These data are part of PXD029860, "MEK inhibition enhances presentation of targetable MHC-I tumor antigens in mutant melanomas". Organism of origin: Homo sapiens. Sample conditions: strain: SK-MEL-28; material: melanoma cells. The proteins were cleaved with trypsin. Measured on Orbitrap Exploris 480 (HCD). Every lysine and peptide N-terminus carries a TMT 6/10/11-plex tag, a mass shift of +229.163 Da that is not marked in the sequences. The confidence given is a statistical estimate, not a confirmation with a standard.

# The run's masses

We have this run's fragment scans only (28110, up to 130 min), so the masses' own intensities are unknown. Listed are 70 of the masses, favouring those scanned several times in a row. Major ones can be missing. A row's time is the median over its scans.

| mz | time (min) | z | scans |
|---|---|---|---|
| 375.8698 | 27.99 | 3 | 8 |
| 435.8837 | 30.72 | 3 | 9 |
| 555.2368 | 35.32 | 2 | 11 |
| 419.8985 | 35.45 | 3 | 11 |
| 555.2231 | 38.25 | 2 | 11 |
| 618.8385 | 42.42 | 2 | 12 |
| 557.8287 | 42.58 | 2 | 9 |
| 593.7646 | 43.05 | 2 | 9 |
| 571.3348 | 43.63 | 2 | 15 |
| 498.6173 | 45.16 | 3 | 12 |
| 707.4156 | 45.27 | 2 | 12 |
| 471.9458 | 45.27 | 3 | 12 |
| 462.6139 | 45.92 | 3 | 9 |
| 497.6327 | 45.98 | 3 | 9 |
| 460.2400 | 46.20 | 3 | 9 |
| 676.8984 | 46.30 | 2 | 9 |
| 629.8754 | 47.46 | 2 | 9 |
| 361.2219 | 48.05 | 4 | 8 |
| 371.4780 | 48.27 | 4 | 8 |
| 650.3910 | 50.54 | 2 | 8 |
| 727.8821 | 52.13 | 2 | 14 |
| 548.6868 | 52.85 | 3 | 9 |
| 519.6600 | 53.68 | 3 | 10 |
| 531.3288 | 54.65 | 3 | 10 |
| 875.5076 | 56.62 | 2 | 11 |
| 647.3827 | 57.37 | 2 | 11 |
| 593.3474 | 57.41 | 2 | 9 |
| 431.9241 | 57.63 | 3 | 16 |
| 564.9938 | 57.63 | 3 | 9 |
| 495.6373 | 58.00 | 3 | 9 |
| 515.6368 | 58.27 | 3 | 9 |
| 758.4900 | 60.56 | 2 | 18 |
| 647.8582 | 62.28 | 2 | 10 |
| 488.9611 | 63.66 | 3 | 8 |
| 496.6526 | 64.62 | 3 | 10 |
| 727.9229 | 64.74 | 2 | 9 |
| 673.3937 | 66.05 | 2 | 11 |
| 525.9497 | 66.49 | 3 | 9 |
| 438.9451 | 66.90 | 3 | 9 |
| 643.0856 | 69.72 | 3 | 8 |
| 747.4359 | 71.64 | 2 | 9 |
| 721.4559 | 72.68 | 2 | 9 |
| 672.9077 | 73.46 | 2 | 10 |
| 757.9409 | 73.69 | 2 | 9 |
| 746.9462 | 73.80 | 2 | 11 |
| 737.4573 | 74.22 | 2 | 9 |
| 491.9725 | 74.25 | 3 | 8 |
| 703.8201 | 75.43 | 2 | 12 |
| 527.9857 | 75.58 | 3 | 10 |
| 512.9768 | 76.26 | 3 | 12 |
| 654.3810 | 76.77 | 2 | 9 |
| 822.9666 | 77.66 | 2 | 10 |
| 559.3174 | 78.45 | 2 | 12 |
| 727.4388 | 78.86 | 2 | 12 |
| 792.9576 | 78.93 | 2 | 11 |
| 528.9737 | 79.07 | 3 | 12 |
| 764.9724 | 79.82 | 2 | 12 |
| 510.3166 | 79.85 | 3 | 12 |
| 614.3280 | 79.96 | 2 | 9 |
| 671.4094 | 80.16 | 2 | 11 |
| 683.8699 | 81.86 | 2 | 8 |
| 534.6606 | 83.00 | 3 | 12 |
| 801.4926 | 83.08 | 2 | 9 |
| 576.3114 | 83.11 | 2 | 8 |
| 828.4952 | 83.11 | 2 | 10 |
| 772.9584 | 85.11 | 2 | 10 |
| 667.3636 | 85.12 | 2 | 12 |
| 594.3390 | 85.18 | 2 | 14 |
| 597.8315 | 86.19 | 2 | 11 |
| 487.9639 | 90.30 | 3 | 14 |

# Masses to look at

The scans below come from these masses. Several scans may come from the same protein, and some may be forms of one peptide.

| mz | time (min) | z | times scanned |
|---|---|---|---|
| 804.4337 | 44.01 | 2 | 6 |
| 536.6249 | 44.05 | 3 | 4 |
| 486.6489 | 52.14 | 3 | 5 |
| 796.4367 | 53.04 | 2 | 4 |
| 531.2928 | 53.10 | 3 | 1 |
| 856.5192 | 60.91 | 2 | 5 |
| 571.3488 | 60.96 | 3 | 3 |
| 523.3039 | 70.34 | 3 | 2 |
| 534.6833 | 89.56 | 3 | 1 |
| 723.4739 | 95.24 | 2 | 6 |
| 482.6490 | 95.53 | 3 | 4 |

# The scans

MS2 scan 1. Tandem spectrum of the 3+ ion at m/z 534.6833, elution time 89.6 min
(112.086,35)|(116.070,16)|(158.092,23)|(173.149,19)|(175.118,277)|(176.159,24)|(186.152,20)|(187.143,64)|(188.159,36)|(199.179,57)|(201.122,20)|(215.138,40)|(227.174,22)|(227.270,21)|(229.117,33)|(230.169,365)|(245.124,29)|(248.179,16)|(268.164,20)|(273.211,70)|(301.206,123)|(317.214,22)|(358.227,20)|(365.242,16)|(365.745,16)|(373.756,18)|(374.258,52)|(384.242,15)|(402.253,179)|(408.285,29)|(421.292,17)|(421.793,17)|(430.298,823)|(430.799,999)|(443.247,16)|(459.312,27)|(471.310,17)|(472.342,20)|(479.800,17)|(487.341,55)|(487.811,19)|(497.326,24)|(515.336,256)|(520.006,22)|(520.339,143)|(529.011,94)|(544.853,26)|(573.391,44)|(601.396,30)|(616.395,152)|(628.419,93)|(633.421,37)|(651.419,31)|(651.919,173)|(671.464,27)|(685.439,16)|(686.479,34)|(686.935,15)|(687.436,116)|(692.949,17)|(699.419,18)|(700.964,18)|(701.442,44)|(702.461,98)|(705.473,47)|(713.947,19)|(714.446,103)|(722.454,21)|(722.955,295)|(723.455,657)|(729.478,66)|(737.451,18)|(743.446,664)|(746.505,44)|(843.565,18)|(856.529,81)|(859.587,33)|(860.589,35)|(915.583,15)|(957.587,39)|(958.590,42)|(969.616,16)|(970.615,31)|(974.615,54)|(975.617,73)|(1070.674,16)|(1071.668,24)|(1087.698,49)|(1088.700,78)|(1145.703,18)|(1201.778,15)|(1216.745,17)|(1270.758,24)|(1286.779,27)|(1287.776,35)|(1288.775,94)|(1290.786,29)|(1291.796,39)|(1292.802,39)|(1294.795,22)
Peptide call: ATIIDILTKR
Match probability: 0.99
Alternative assignments: nothing close
What each peak is: imm R-17 112.09 | y1-17 158.09 | y1 175.12 | internal-TI-28 187.14 | internal-II-28 199.18 | internal-ID-28 201.12 | internal-TI 215.14 | internal-II 227.17 | internal-ID 229.12 | whole tag 230.17 | a1 273.21 | b1 301.21 | y3^2 317.21 | y4-17^2 365.24 | y4^2 373.76 | a2 374.26 | b2-18 384.24 | b2 402.25 | y5-18^2 421.29 | y5-18^2 13C 421.79 | y5^2 430.30 | internal-TIID 443.25 | internal-TK 459.31 | a3 487.34 | y6^2 487.81 | b3-18 497.33 | b3 515.34 | y3-17 616.40 | b4 628.42 | y3 633.42 | y9^2 651.42 | y4-17 729.48 | b5 743.45 | y4 746.51 | b6 856.53 | y5 859.59 | y5 13C 860.59 | y6-17 957.59 | y6-17 13C 958.59 | b7 969.62 | y6 974.62 | y7 1087.70

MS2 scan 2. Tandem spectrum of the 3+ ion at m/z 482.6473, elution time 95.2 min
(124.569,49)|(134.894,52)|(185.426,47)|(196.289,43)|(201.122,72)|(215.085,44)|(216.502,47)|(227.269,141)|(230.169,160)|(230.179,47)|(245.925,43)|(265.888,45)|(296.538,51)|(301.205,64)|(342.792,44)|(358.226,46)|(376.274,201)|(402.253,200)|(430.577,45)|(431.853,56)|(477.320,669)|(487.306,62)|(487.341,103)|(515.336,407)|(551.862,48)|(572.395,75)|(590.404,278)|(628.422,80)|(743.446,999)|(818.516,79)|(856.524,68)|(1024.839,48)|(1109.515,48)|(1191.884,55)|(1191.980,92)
Relative to scan 1, the neutral mass is about 156.11 Da lighter. The peaks in common include that scan's b1, b2, b3, b4, b5 and b6. Shifted by that mass: that scan's y3 to 477.32 (y2 here), y4 to 590.40 (y3 here), y6 to 818.52 (y5 here).
Peptide call: ATIIDILTK
Match probability: 0.99
Alternative assignments: nothing close
What each peak is: whole tag 230.17 | b1 301.21 | y1 376.27 | b2 402.25 | y2 477.32 | a3 487.34 | b3 515.34 | y3-18 572.40 | y3 590.40 | b4 628.42 | b5 743.45 | y5 818.52 | b6 856.52

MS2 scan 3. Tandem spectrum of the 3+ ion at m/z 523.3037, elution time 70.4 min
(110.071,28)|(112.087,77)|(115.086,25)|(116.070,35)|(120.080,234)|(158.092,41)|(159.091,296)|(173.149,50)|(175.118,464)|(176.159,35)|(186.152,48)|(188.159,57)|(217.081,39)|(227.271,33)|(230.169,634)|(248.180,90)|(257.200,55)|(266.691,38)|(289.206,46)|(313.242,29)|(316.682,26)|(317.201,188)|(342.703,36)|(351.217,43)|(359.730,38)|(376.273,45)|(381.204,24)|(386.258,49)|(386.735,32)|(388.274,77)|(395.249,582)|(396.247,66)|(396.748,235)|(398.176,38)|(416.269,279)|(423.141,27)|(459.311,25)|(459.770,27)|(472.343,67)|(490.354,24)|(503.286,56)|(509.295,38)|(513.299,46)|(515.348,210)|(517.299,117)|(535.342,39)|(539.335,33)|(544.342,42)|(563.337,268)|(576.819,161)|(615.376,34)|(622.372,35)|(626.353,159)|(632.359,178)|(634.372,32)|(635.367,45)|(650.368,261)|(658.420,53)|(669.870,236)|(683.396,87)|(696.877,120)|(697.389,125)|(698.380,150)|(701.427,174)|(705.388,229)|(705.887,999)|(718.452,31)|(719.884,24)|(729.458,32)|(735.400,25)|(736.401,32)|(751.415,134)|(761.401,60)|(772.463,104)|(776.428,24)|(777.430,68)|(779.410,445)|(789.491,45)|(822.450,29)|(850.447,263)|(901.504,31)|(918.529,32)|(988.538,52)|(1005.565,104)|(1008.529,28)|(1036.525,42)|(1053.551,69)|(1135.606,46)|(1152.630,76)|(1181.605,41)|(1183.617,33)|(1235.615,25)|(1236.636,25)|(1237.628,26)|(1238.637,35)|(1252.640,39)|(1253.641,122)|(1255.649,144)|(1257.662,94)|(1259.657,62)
Peptide call: SVFSEAWKR
Match probability: 0.99
Alternative assignments: nothing close
What each peak is: imm R-17 112.09 | imm F 120.08 | y1-17 158.09 | imm W 159.09 | y1 175.12 | internal-SE 217.08 | whole tag 230.17 | y2^2 266.69 | a1 289.21 | b1 317.20 | y3-17^2 351.22 | y3^2 359.73 | y4-17^2 386.74 | a2 388.27 | y4^2 395.25 | b2 416.27 | y5^2 459.77 | y6^2 503.29 | y2-17 515.35 | parent-18^3 517.30 | a3 535.34 | internal-WK 544.34 | b3 563.34 | y7^2 576.82 | internal-AWK 615.38 | a4 622.37 | y8^2 626.35 | b4-18 632.36 | b4 650.37 | b8^2 697.39 | y3-17 701.43 | y3 718.45 | a5 751.42 | b5-18 761.40 | y4-17 772.46 | b5 779.41 | y4 789.49 | a6 822.45 | b6 850.45 | y5-17 901.50 | y5 918.53 | y6-17 988.54 | y6 1005.57 | a7 1008.53 | b7 1036.53 | y7-17 1135.61 | y7 1152.63

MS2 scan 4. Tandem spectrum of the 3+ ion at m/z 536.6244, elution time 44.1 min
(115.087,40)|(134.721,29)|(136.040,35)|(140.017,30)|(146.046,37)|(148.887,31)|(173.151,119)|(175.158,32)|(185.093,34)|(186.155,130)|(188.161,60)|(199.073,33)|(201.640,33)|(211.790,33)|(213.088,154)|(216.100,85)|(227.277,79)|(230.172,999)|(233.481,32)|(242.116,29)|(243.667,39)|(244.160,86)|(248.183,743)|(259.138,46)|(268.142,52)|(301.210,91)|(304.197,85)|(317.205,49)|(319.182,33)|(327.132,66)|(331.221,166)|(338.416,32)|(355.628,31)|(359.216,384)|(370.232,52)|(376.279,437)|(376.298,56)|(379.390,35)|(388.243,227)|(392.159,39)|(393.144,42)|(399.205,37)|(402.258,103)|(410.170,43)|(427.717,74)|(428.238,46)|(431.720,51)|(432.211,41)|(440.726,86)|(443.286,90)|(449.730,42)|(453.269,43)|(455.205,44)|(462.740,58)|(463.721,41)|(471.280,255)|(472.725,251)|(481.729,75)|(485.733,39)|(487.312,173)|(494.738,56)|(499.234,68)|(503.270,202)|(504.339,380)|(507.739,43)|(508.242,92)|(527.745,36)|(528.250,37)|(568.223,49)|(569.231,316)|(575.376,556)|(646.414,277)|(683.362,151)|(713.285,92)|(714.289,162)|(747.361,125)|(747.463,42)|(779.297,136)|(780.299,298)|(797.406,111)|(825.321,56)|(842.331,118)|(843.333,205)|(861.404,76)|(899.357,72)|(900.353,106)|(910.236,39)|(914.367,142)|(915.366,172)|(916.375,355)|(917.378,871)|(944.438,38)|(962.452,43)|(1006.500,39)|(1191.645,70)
Peptide call: ASM[+15.9949]PDNTAAQK
Match probability: 0.99
Alternative assignments: nothing close
What each peak is: whole tag 230.17 | y2-17^2 244.16 | b1 301.21 | internal-PDN 327.13 | b2-18 370.23 | y1 376.28 | b2 388.24 | b3-64 471.28 | y2-17 487.31 | y2 504.34 | y3 575.38 | y4 646.41 | b5-64 683.36 | b5 747.36 | y5 747.46 | b6-64 797.41 | b6 861.40 | b7-18 944.44 | b7 962.45

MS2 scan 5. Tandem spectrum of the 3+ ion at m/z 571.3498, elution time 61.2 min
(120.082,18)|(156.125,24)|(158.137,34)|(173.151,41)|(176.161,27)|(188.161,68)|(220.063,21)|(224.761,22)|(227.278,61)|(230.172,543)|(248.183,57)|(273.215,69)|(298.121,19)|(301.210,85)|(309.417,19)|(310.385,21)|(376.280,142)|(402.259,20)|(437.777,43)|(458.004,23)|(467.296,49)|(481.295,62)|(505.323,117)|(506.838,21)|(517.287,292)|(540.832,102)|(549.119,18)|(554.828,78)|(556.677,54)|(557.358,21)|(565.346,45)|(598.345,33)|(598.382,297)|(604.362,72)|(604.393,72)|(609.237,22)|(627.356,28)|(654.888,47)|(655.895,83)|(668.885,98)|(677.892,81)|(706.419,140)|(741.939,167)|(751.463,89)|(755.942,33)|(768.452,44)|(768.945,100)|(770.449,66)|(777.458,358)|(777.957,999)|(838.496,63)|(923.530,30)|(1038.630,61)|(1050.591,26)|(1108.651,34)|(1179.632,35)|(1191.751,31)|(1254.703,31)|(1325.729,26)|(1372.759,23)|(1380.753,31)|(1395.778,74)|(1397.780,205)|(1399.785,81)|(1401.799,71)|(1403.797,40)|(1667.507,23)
Peptide call: ATDKSFVEK
Match probability: 0.99
Alternative assignments: nothing close
What each peak is: imm F 120.08 | whole tag 230.17 | a1 273.22 | b1 301.21 | y1 376.28 | b2 402.26 | b4^2 437.78 | b5^2 481.30 | y2 505.32 | b3 517.29 | b6^2 554.83 | parent-18^3 565.35 | y6^2 598.38 | b7^2 604.36 | y3 604.39 | y7^2 655.90 | b8^2 668.89 | y8^2 706.42 | y4 751.46 | y5 838.50 | b6 1108.65

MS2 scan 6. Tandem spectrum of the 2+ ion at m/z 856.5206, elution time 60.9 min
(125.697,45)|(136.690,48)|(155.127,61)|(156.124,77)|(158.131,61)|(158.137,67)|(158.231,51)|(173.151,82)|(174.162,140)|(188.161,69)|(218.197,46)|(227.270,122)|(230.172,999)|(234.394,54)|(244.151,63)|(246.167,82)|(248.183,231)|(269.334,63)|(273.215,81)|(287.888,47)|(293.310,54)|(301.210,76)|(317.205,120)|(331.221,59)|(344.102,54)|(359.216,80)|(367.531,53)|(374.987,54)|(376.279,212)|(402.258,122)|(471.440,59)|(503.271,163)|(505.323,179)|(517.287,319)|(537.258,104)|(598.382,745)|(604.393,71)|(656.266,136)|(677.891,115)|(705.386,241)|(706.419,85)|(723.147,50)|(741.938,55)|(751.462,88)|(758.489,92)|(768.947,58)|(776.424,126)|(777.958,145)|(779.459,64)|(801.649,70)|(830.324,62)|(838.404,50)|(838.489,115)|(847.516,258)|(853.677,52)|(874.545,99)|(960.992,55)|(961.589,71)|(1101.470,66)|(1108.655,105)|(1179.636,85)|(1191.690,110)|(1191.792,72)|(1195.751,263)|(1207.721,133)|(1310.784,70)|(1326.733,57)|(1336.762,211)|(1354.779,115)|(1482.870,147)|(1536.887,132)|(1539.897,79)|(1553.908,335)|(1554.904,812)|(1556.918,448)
Same neutral mass as scan 5, at another charge and at about the same time. Shared peaks include that scan's b6, y1, y2, y3, y4, y5, y6^2 and y8^2.
Peptide call: ATDKSFVEK
Match probability: 0.99
Alternative assignments: nothing close
What each peak is: whole tag 230.17 | a1 273.22 | b1 301.21 | y1 376.28 | b2 402.26 | y2 505.32 | b3 517.29 | y6^2 598.38 | y3 604.39 | y8^2 706.42 | y4 751.46 | y5 838.49 | parent-18^2 847.52 | b4 874.55 | b5 961.59 | b6 1108.66 | y6 1195.75 | b7 1207.72 | y7 1310.78 | b8 1336.76

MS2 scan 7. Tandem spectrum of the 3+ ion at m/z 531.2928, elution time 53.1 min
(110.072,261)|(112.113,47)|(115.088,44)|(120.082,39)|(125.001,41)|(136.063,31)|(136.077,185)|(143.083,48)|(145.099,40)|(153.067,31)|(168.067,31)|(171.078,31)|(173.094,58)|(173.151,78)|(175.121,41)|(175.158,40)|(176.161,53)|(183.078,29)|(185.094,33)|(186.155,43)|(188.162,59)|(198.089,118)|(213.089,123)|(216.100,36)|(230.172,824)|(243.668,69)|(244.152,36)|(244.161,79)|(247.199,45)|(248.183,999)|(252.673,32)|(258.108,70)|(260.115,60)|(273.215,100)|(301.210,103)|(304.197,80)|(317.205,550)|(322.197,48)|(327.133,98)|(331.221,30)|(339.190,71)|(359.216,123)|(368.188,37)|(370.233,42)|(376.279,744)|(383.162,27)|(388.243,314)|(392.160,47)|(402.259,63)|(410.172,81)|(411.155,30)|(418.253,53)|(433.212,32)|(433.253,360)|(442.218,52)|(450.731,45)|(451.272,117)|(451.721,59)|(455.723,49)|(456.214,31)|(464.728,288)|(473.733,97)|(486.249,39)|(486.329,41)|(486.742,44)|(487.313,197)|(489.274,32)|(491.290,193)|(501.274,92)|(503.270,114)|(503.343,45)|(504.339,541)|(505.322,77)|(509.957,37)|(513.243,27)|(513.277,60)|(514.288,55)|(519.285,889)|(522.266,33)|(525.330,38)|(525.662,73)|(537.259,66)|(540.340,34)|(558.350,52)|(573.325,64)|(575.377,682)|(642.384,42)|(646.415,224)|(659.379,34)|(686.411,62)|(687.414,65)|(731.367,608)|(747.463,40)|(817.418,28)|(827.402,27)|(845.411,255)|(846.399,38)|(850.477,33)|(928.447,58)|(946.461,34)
Compared with scan 4, the neutral mass is about 15.99 Da lighter. Recurring here: that scan's b1, b2, y1, y2, y3, y4 and y5. Moved by the same mass: that scan's b5 to 731.37, b6 to 845.41, b7 to 946.46.
Peptide call: ASMPDNTAAQK
Match probability: 0.99
Alternative assignments: nothing close
What each peak is: internal-AA-28 115.09 | internal-AA 143.08 | internal-TA-28 145.10 | internal-TA 173.09 | internal-PD-28 185.09 | internal-NT-18 198.09 | internal-PD 213.09 | internal-NT 216.10 | whole tag 230.17 | y2-17^2 244.16 | y2^2 252.67 | a1 273.22 | b1 301.21 | internal-PDN 327.13 | b2-18 370.23 | y1 376.28 | b2 388.24 | y2-18 486.33 | y2-17 487.31 | a3 491.29 | b3-18 501.27 | y2 504.34 | b3 519.29 | y3-17 558.35 | y3 575.38 | y4 646.42 | b5 731.37 | y5 747.46 | a6 817.42 | b6-18 827.40 | b6 845.41 | b7-18 928.45 | b7 946.46

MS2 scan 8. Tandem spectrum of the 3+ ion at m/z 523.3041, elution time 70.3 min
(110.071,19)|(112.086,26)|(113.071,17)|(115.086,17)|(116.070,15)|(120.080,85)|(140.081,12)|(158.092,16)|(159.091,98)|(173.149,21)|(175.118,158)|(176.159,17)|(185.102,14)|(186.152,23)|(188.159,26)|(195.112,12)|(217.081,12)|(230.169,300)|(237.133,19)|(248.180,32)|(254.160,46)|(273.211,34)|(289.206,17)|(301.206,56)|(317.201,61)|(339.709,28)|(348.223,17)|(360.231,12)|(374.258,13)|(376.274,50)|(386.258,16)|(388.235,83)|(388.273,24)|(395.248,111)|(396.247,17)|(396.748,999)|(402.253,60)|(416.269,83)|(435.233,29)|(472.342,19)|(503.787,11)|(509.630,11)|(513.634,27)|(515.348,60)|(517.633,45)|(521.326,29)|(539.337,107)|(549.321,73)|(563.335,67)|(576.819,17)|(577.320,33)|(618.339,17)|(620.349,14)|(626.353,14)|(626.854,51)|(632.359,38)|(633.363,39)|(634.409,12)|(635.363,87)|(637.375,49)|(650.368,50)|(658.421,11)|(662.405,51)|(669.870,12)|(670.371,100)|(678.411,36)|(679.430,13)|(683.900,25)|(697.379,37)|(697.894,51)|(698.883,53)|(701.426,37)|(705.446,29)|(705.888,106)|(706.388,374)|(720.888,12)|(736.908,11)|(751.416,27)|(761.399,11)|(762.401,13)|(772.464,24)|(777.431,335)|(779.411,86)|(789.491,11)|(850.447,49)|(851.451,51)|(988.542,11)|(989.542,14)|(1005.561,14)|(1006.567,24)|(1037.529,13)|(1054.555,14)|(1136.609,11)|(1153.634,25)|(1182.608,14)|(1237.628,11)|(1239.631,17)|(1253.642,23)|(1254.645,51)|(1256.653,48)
The same precursor as scan 3 and at about the same time. Recurring here: scan 3's b5, b6, y1, y4, y4^2, y6, y7^2 and y8^2.
Peptide call: SVFSEAWKR
Match probability: 0.99
Alternative assignments: nothing close
What each peak is: imm R-17 112.09 | imm F 120.08 | y1-17 158.09 | imm W 159.09 | y1 175.12 | whole tag 230.17 | a1 289.21 | b1 317.20 | a2 388.27 | y4^2 395.25 | b2 416.27 | y2-17 515.35 | b3 563.34 | y7^2 576.82 | y8^2 626.35 | b4-18 632.36 | b4 650.37 | y3-17 701.43 | a5 751.42 | b5-18 761.40 | y4-17 772.46 | b5 779.41 | y4 789.49 | b6 850.45 | b6 13C 851.45 | y6-17 988.54 | y6 1005.56

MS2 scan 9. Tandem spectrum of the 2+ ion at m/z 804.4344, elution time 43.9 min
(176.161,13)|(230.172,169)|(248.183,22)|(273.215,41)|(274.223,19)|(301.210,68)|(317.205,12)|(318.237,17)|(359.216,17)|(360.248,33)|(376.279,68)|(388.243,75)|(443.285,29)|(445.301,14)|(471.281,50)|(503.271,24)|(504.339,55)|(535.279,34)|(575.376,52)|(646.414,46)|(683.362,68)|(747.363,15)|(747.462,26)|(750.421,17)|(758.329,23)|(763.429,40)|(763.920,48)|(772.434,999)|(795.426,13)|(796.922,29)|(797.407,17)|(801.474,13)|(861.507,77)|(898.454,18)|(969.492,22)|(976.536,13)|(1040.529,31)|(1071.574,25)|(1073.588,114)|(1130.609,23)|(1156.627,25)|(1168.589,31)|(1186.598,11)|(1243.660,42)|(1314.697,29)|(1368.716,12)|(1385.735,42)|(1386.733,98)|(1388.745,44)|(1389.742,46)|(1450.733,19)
Same neutral mass as scan 4, in a different charge state and at about the same time. Recurring here: scan 4's b1, b2, b5, y1, y2, y3, y4 and y5.
Peptide call: ASM[+15.9949]PDNTAAQK
Match probability: 0.99
Alternative assignments: nothing close
What each peak is: whole tag 230.17 | a1 273.22 | b1 301.21 | a2 360.25 | y1 376.28 | b2 388.24 | b3-64 471.28 | y2 504.34 | b3 535.28 | y3 575.38 | y4 646.41 | b5-64 683.36 | b5 747.36 | y5 747.46 | parent-64^2 772.43 | parent-18^2 795.43 | b6-64 797.41 | y6 861.51 | b7-64 898.45 | b8-64 969.49 | y7 976.54 | b9-64 1040.53 | y8 1073.59 | y9-64 1156.63 | b10-64 1168.59 | y10-64 1243.66

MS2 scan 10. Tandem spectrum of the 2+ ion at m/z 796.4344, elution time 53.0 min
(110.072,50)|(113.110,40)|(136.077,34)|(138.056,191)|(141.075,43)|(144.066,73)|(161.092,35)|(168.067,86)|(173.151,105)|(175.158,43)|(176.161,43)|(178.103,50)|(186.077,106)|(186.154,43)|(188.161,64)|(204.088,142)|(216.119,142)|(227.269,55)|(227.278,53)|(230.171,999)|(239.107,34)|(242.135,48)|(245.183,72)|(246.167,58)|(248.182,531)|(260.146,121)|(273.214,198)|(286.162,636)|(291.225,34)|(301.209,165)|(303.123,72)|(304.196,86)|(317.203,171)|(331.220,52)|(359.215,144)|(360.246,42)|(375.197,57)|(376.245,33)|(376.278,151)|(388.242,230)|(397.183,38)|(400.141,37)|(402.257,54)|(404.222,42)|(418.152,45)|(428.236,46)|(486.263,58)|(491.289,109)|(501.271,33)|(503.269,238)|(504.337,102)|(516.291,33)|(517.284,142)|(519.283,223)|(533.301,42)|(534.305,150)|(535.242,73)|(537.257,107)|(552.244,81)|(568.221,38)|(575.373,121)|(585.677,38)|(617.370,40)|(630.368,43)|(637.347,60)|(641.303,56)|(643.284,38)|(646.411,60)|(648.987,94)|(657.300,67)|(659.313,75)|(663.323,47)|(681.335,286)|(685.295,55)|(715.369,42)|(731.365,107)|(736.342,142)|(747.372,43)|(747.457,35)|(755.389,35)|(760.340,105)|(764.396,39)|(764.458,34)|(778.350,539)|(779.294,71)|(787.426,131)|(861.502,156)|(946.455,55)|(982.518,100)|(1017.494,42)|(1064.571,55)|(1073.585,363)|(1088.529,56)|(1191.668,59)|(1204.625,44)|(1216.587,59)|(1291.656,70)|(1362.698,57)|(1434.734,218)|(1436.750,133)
The same neutral mass as scan 7, in a different charge state and at about the same time. Shared peaks include scan 7's b3, b5, b7, y1, y2, y3, y4 and y5.
Peptide call: ASMPDNTAAQK
Match probability: 0.99
Alternative assignments: nothing close
What each peak is: whole tag 230.17 | a1 273.21 | b1 301.21 | a2 360.25 | y1 376.28 | b2 388.24 | a3 491.29 | b3-18 501.27 | y2 504.34 | b3 519.28 | y3 575.37 | y4 646.41 | b5 731.37 | y5 747.46 | parent-18^2 787.43 | y6 861.50 | b7 946.46 | b8 1017.49 | y8 1073.59 | b9 1088.53 | y9 1204.63 | b10 1216.59 | y10 1291.66

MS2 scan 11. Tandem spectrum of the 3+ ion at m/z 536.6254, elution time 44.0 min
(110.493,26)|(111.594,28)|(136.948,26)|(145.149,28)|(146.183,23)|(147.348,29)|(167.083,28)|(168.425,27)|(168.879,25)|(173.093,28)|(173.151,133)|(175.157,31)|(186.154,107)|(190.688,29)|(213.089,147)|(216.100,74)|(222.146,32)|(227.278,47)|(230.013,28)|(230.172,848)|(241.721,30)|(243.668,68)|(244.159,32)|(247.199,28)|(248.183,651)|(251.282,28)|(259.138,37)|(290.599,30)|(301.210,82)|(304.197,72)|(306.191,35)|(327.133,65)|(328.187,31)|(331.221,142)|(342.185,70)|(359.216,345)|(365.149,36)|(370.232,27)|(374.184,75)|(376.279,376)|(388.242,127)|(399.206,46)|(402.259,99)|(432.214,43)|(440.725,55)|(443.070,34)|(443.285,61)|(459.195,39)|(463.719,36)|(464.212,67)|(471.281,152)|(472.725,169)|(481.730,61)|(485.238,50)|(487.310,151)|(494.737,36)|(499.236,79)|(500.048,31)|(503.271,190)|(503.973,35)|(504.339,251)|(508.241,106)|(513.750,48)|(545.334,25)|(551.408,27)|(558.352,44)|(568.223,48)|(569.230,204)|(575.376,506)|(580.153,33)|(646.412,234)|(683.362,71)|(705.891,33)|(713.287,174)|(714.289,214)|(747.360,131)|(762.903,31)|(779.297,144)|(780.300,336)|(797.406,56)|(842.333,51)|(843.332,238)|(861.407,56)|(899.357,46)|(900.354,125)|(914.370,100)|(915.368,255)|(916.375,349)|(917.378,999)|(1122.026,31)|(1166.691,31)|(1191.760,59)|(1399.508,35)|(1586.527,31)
The same neutral mass as scan 9, in a different charge state and at about the same time. Recurring here: that scan's b1, b2, b5, y1, y2, y3 and y4.
Peptide call: ASM[+15.9949]PDNTAAQK
Match probability: 0.98
Alternative assignments: nothing close
What each peak is: whole tag 230.17 | y2-17^2 244.16 | b1 301.21 | b2-18 370.23 | y1 376.28 | b2 388.24 | b3-64 471.28 | y2-17 487.31 | y2 504.34 | y3-17 558.35 | y3 575.38 | y4 646.41 | b5-64 683.36 | b5 747.36 | b6-64 797.41 | b6 861.41

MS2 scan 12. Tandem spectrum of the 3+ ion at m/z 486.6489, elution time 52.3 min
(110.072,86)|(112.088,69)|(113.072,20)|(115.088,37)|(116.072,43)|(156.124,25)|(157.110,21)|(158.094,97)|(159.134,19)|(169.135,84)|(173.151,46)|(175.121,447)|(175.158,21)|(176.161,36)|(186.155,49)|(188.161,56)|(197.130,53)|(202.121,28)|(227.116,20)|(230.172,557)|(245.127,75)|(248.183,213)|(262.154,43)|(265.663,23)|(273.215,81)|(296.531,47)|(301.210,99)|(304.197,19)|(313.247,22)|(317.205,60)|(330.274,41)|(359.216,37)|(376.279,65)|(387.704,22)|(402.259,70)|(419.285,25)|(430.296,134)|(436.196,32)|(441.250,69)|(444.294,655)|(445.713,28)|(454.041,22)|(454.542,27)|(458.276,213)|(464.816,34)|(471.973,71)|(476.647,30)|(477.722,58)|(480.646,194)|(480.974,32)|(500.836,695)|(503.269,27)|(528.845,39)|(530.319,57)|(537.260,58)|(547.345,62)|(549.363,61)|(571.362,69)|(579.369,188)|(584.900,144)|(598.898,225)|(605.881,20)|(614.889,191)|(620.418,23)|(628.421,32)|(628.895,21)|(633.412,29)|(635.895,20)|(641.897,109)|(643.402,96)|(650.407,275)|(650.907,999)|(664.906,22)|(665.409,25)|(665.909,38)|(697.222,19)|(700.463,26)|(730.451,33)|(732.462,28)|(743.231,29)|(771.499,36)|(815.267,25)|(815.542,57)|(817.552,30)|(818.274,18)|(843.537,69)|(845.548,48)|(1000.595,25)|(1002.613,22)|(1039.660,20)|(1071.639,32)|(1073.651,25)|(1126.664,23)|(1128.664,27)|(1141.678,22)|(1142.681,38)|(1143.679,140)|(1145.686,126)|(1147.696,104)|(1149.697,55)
Peptide call: ATQKLPVSR
Match probability: 0.99
Alternative assignments: nothing close
What each peak is: imm R-17 112.09 | y1-18 157.11 | y1-17 158.09 | y1 175.12 | whole tag 230.17 | y2-17 245.13 | y2 262.15 | a1 273.22 | b1 301.21 | b2 402.26 | y4-17 441.25 | b4^2 444.29 | y4 458.28 | y6^2 464.82 | parent-18^3 480.65 | parent-17^3 480.97 | b5^2 500.84 | y7^2 528.85 | b3 530.32 | b6^2 549.36 | y5 571.36 | y8^2 579.37 | b7^2 598.90 | b8-18^2 633.41 | internal-TQKL 700.46 | y7-17 1039.66

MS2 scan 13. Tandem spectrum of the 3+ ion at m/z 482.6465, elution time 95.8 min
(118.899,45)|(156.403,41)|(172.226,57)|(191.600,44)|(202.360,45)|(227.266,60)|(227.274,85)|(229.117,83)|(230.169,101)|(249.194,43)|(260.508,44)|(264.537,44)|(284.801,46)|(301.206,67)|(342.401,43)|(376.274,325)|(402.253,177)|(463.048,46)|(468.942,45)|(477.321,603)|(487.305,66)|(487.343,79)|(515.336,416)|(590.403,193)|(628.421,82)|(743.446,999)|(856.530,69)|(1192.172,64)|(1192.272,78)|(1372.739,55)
The same precursor as scan 2. Recurring here: scan 2's b2, b3, b4, b5, b6, y1, y2 and y3.
Peptide call: ATIIDILTK
Match probability: 0.99
Alternative assignments: nothing close
What each peak is: internal-ID 229.12 | whole tag 230.17 | b1 301.21 | y1 376.27 | b2 402.25 | y2 477.32 | a3 487.34 | b3 515.34 | y3 590.40 | b4 628.42 | b5 743.45 | b6 856.53

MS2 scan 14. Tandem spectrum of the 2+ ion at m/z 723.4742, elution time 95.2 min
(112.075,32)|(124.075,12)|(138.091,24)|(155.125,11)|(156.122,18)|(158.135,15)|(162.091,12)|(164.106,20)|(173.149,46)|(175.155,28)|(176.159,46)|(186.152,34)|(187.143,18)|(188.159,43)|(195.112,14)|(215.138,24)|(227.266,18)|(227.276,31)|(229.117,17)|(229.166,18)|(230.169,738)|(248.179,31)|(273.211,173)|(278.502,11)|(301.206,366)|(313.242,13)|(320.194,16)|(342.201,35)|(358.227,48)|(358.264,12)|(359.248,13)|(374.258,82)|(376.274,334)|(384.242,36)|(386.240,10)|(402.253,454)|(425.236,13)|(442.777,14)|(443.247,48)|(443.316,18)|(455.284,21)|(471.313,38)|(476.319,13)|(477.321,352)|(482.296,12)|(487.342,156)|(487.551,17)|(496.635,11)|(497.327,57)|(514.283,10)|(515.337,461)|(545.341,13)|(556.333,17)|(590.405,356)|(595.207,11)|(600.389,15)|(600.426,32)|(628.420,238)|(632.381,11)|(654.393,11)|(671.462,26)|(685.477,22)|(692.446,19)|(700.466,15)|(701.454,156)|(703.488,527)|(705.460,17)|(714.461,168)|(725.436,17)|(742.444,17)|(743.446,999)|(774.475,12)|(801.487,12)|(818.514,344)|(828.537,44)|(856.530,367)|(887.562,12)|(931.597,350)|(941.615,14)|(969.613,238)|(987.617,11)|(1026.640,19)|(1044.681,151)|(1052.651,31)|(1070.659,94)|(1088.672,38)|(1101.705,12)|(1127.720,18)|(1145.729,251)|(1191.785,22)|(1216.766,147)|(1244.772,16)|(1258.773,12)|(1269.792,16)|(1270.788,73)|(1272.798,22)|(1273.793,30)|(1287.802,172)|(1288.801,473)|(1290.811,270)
The same neutral mass as scan 2, in a different charge state and at about the same time. Shared peaks include scan 2's b3, b4, b5, b6, y1, y2, y3 and y5.
Peptide call: ATIIDILTK
Match probability: 0.99
Alternative assignments: nothing close
What each peak is: internal-TI-28 187.14 | internal-TI 215.14 | internal-ID 229.12 | whole tag 230.17 | a1 273.21 | b1 301.21 | internal-IID 342.20 | y1-18 358.26 | y1-17 359.25 | a2 374.26 | y1 376.27 | b2-18 384.24 | b2 402.25 | internal-TIID 443.25 | internal-IIDI 455.28 | y2 477.32 | a3 487.34 | b3-18 497.33 | b3 515.34 | y3 590.41 | a4 600.43 | b4 628.42 | y4-18 685.48 | y4 703.49 | parent-18^2 714.46 | b5-18 725.44 | b5 743.45 | y5-17 801.49 | y5 818.51 | a6 828.54 | b6 856.53 | y6 931.60 | a7 941.62 | b7 969.61 | y7 1044.68 | b8-18 1052.65 | b8 1070.66 | y8-18 1127.72 | y8 1145.73

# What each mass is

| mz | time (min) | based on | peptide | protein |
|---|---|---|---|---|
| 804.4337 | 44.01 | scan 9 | ASM[+15.9949]PDNTAAQK | MYH11 (or a close relative) |
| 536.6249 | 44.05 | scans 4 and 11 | ASM[+15.9949]PDNTAAQK | MYH11 (or a close relative) |
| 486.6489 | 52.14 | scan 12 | ATQKLPVSR | RAPH1 |
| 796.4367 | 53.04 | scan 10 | ASMPDNTAAQK | MYH11 (or a close relative) |
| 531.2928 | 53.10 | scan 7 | ASMPDNTAAQK | MYH11 (or a close relative) |
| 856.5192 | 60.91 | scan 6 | ATDKSFVEK | MYH11 (or a close relative) |
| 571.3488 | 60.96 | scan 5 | ATDKSFVEK | MYH11 (or a close relative) |
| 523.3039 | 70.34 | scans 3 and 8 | SVFSEAWKR | RAPH1 |
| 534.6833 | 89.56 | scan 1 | ATIIDILTKR | ANXA1 |
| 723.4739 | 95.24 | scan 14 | ATIIDILTK | ANXA1 |
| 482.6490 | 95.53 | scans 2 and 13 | ATIIDILTK | ANXA1 |

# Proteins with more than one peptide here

- Scans 1, 2, 13 and 14: 2 peptides of Annexin A1 (ANXA1, P04083). These scans cover residues 63-72 of its 346 residues.
- Scans 3, 8 and 12: 2 peptides of Ras-associated and pleckstrin homology domains-containing protein 1 (RAPH1, Q70E73). These scans cover residues 117-125 and 575-583 of its 1250 residues.
- Scans 4, 5, 6, 7, 9, 10 and 11: 2 peptides of Myosin-11 (MYH11, P35749). These scans cover residues 370-380 and 544-552 of its 1972 residues. Each could also come from a close relative.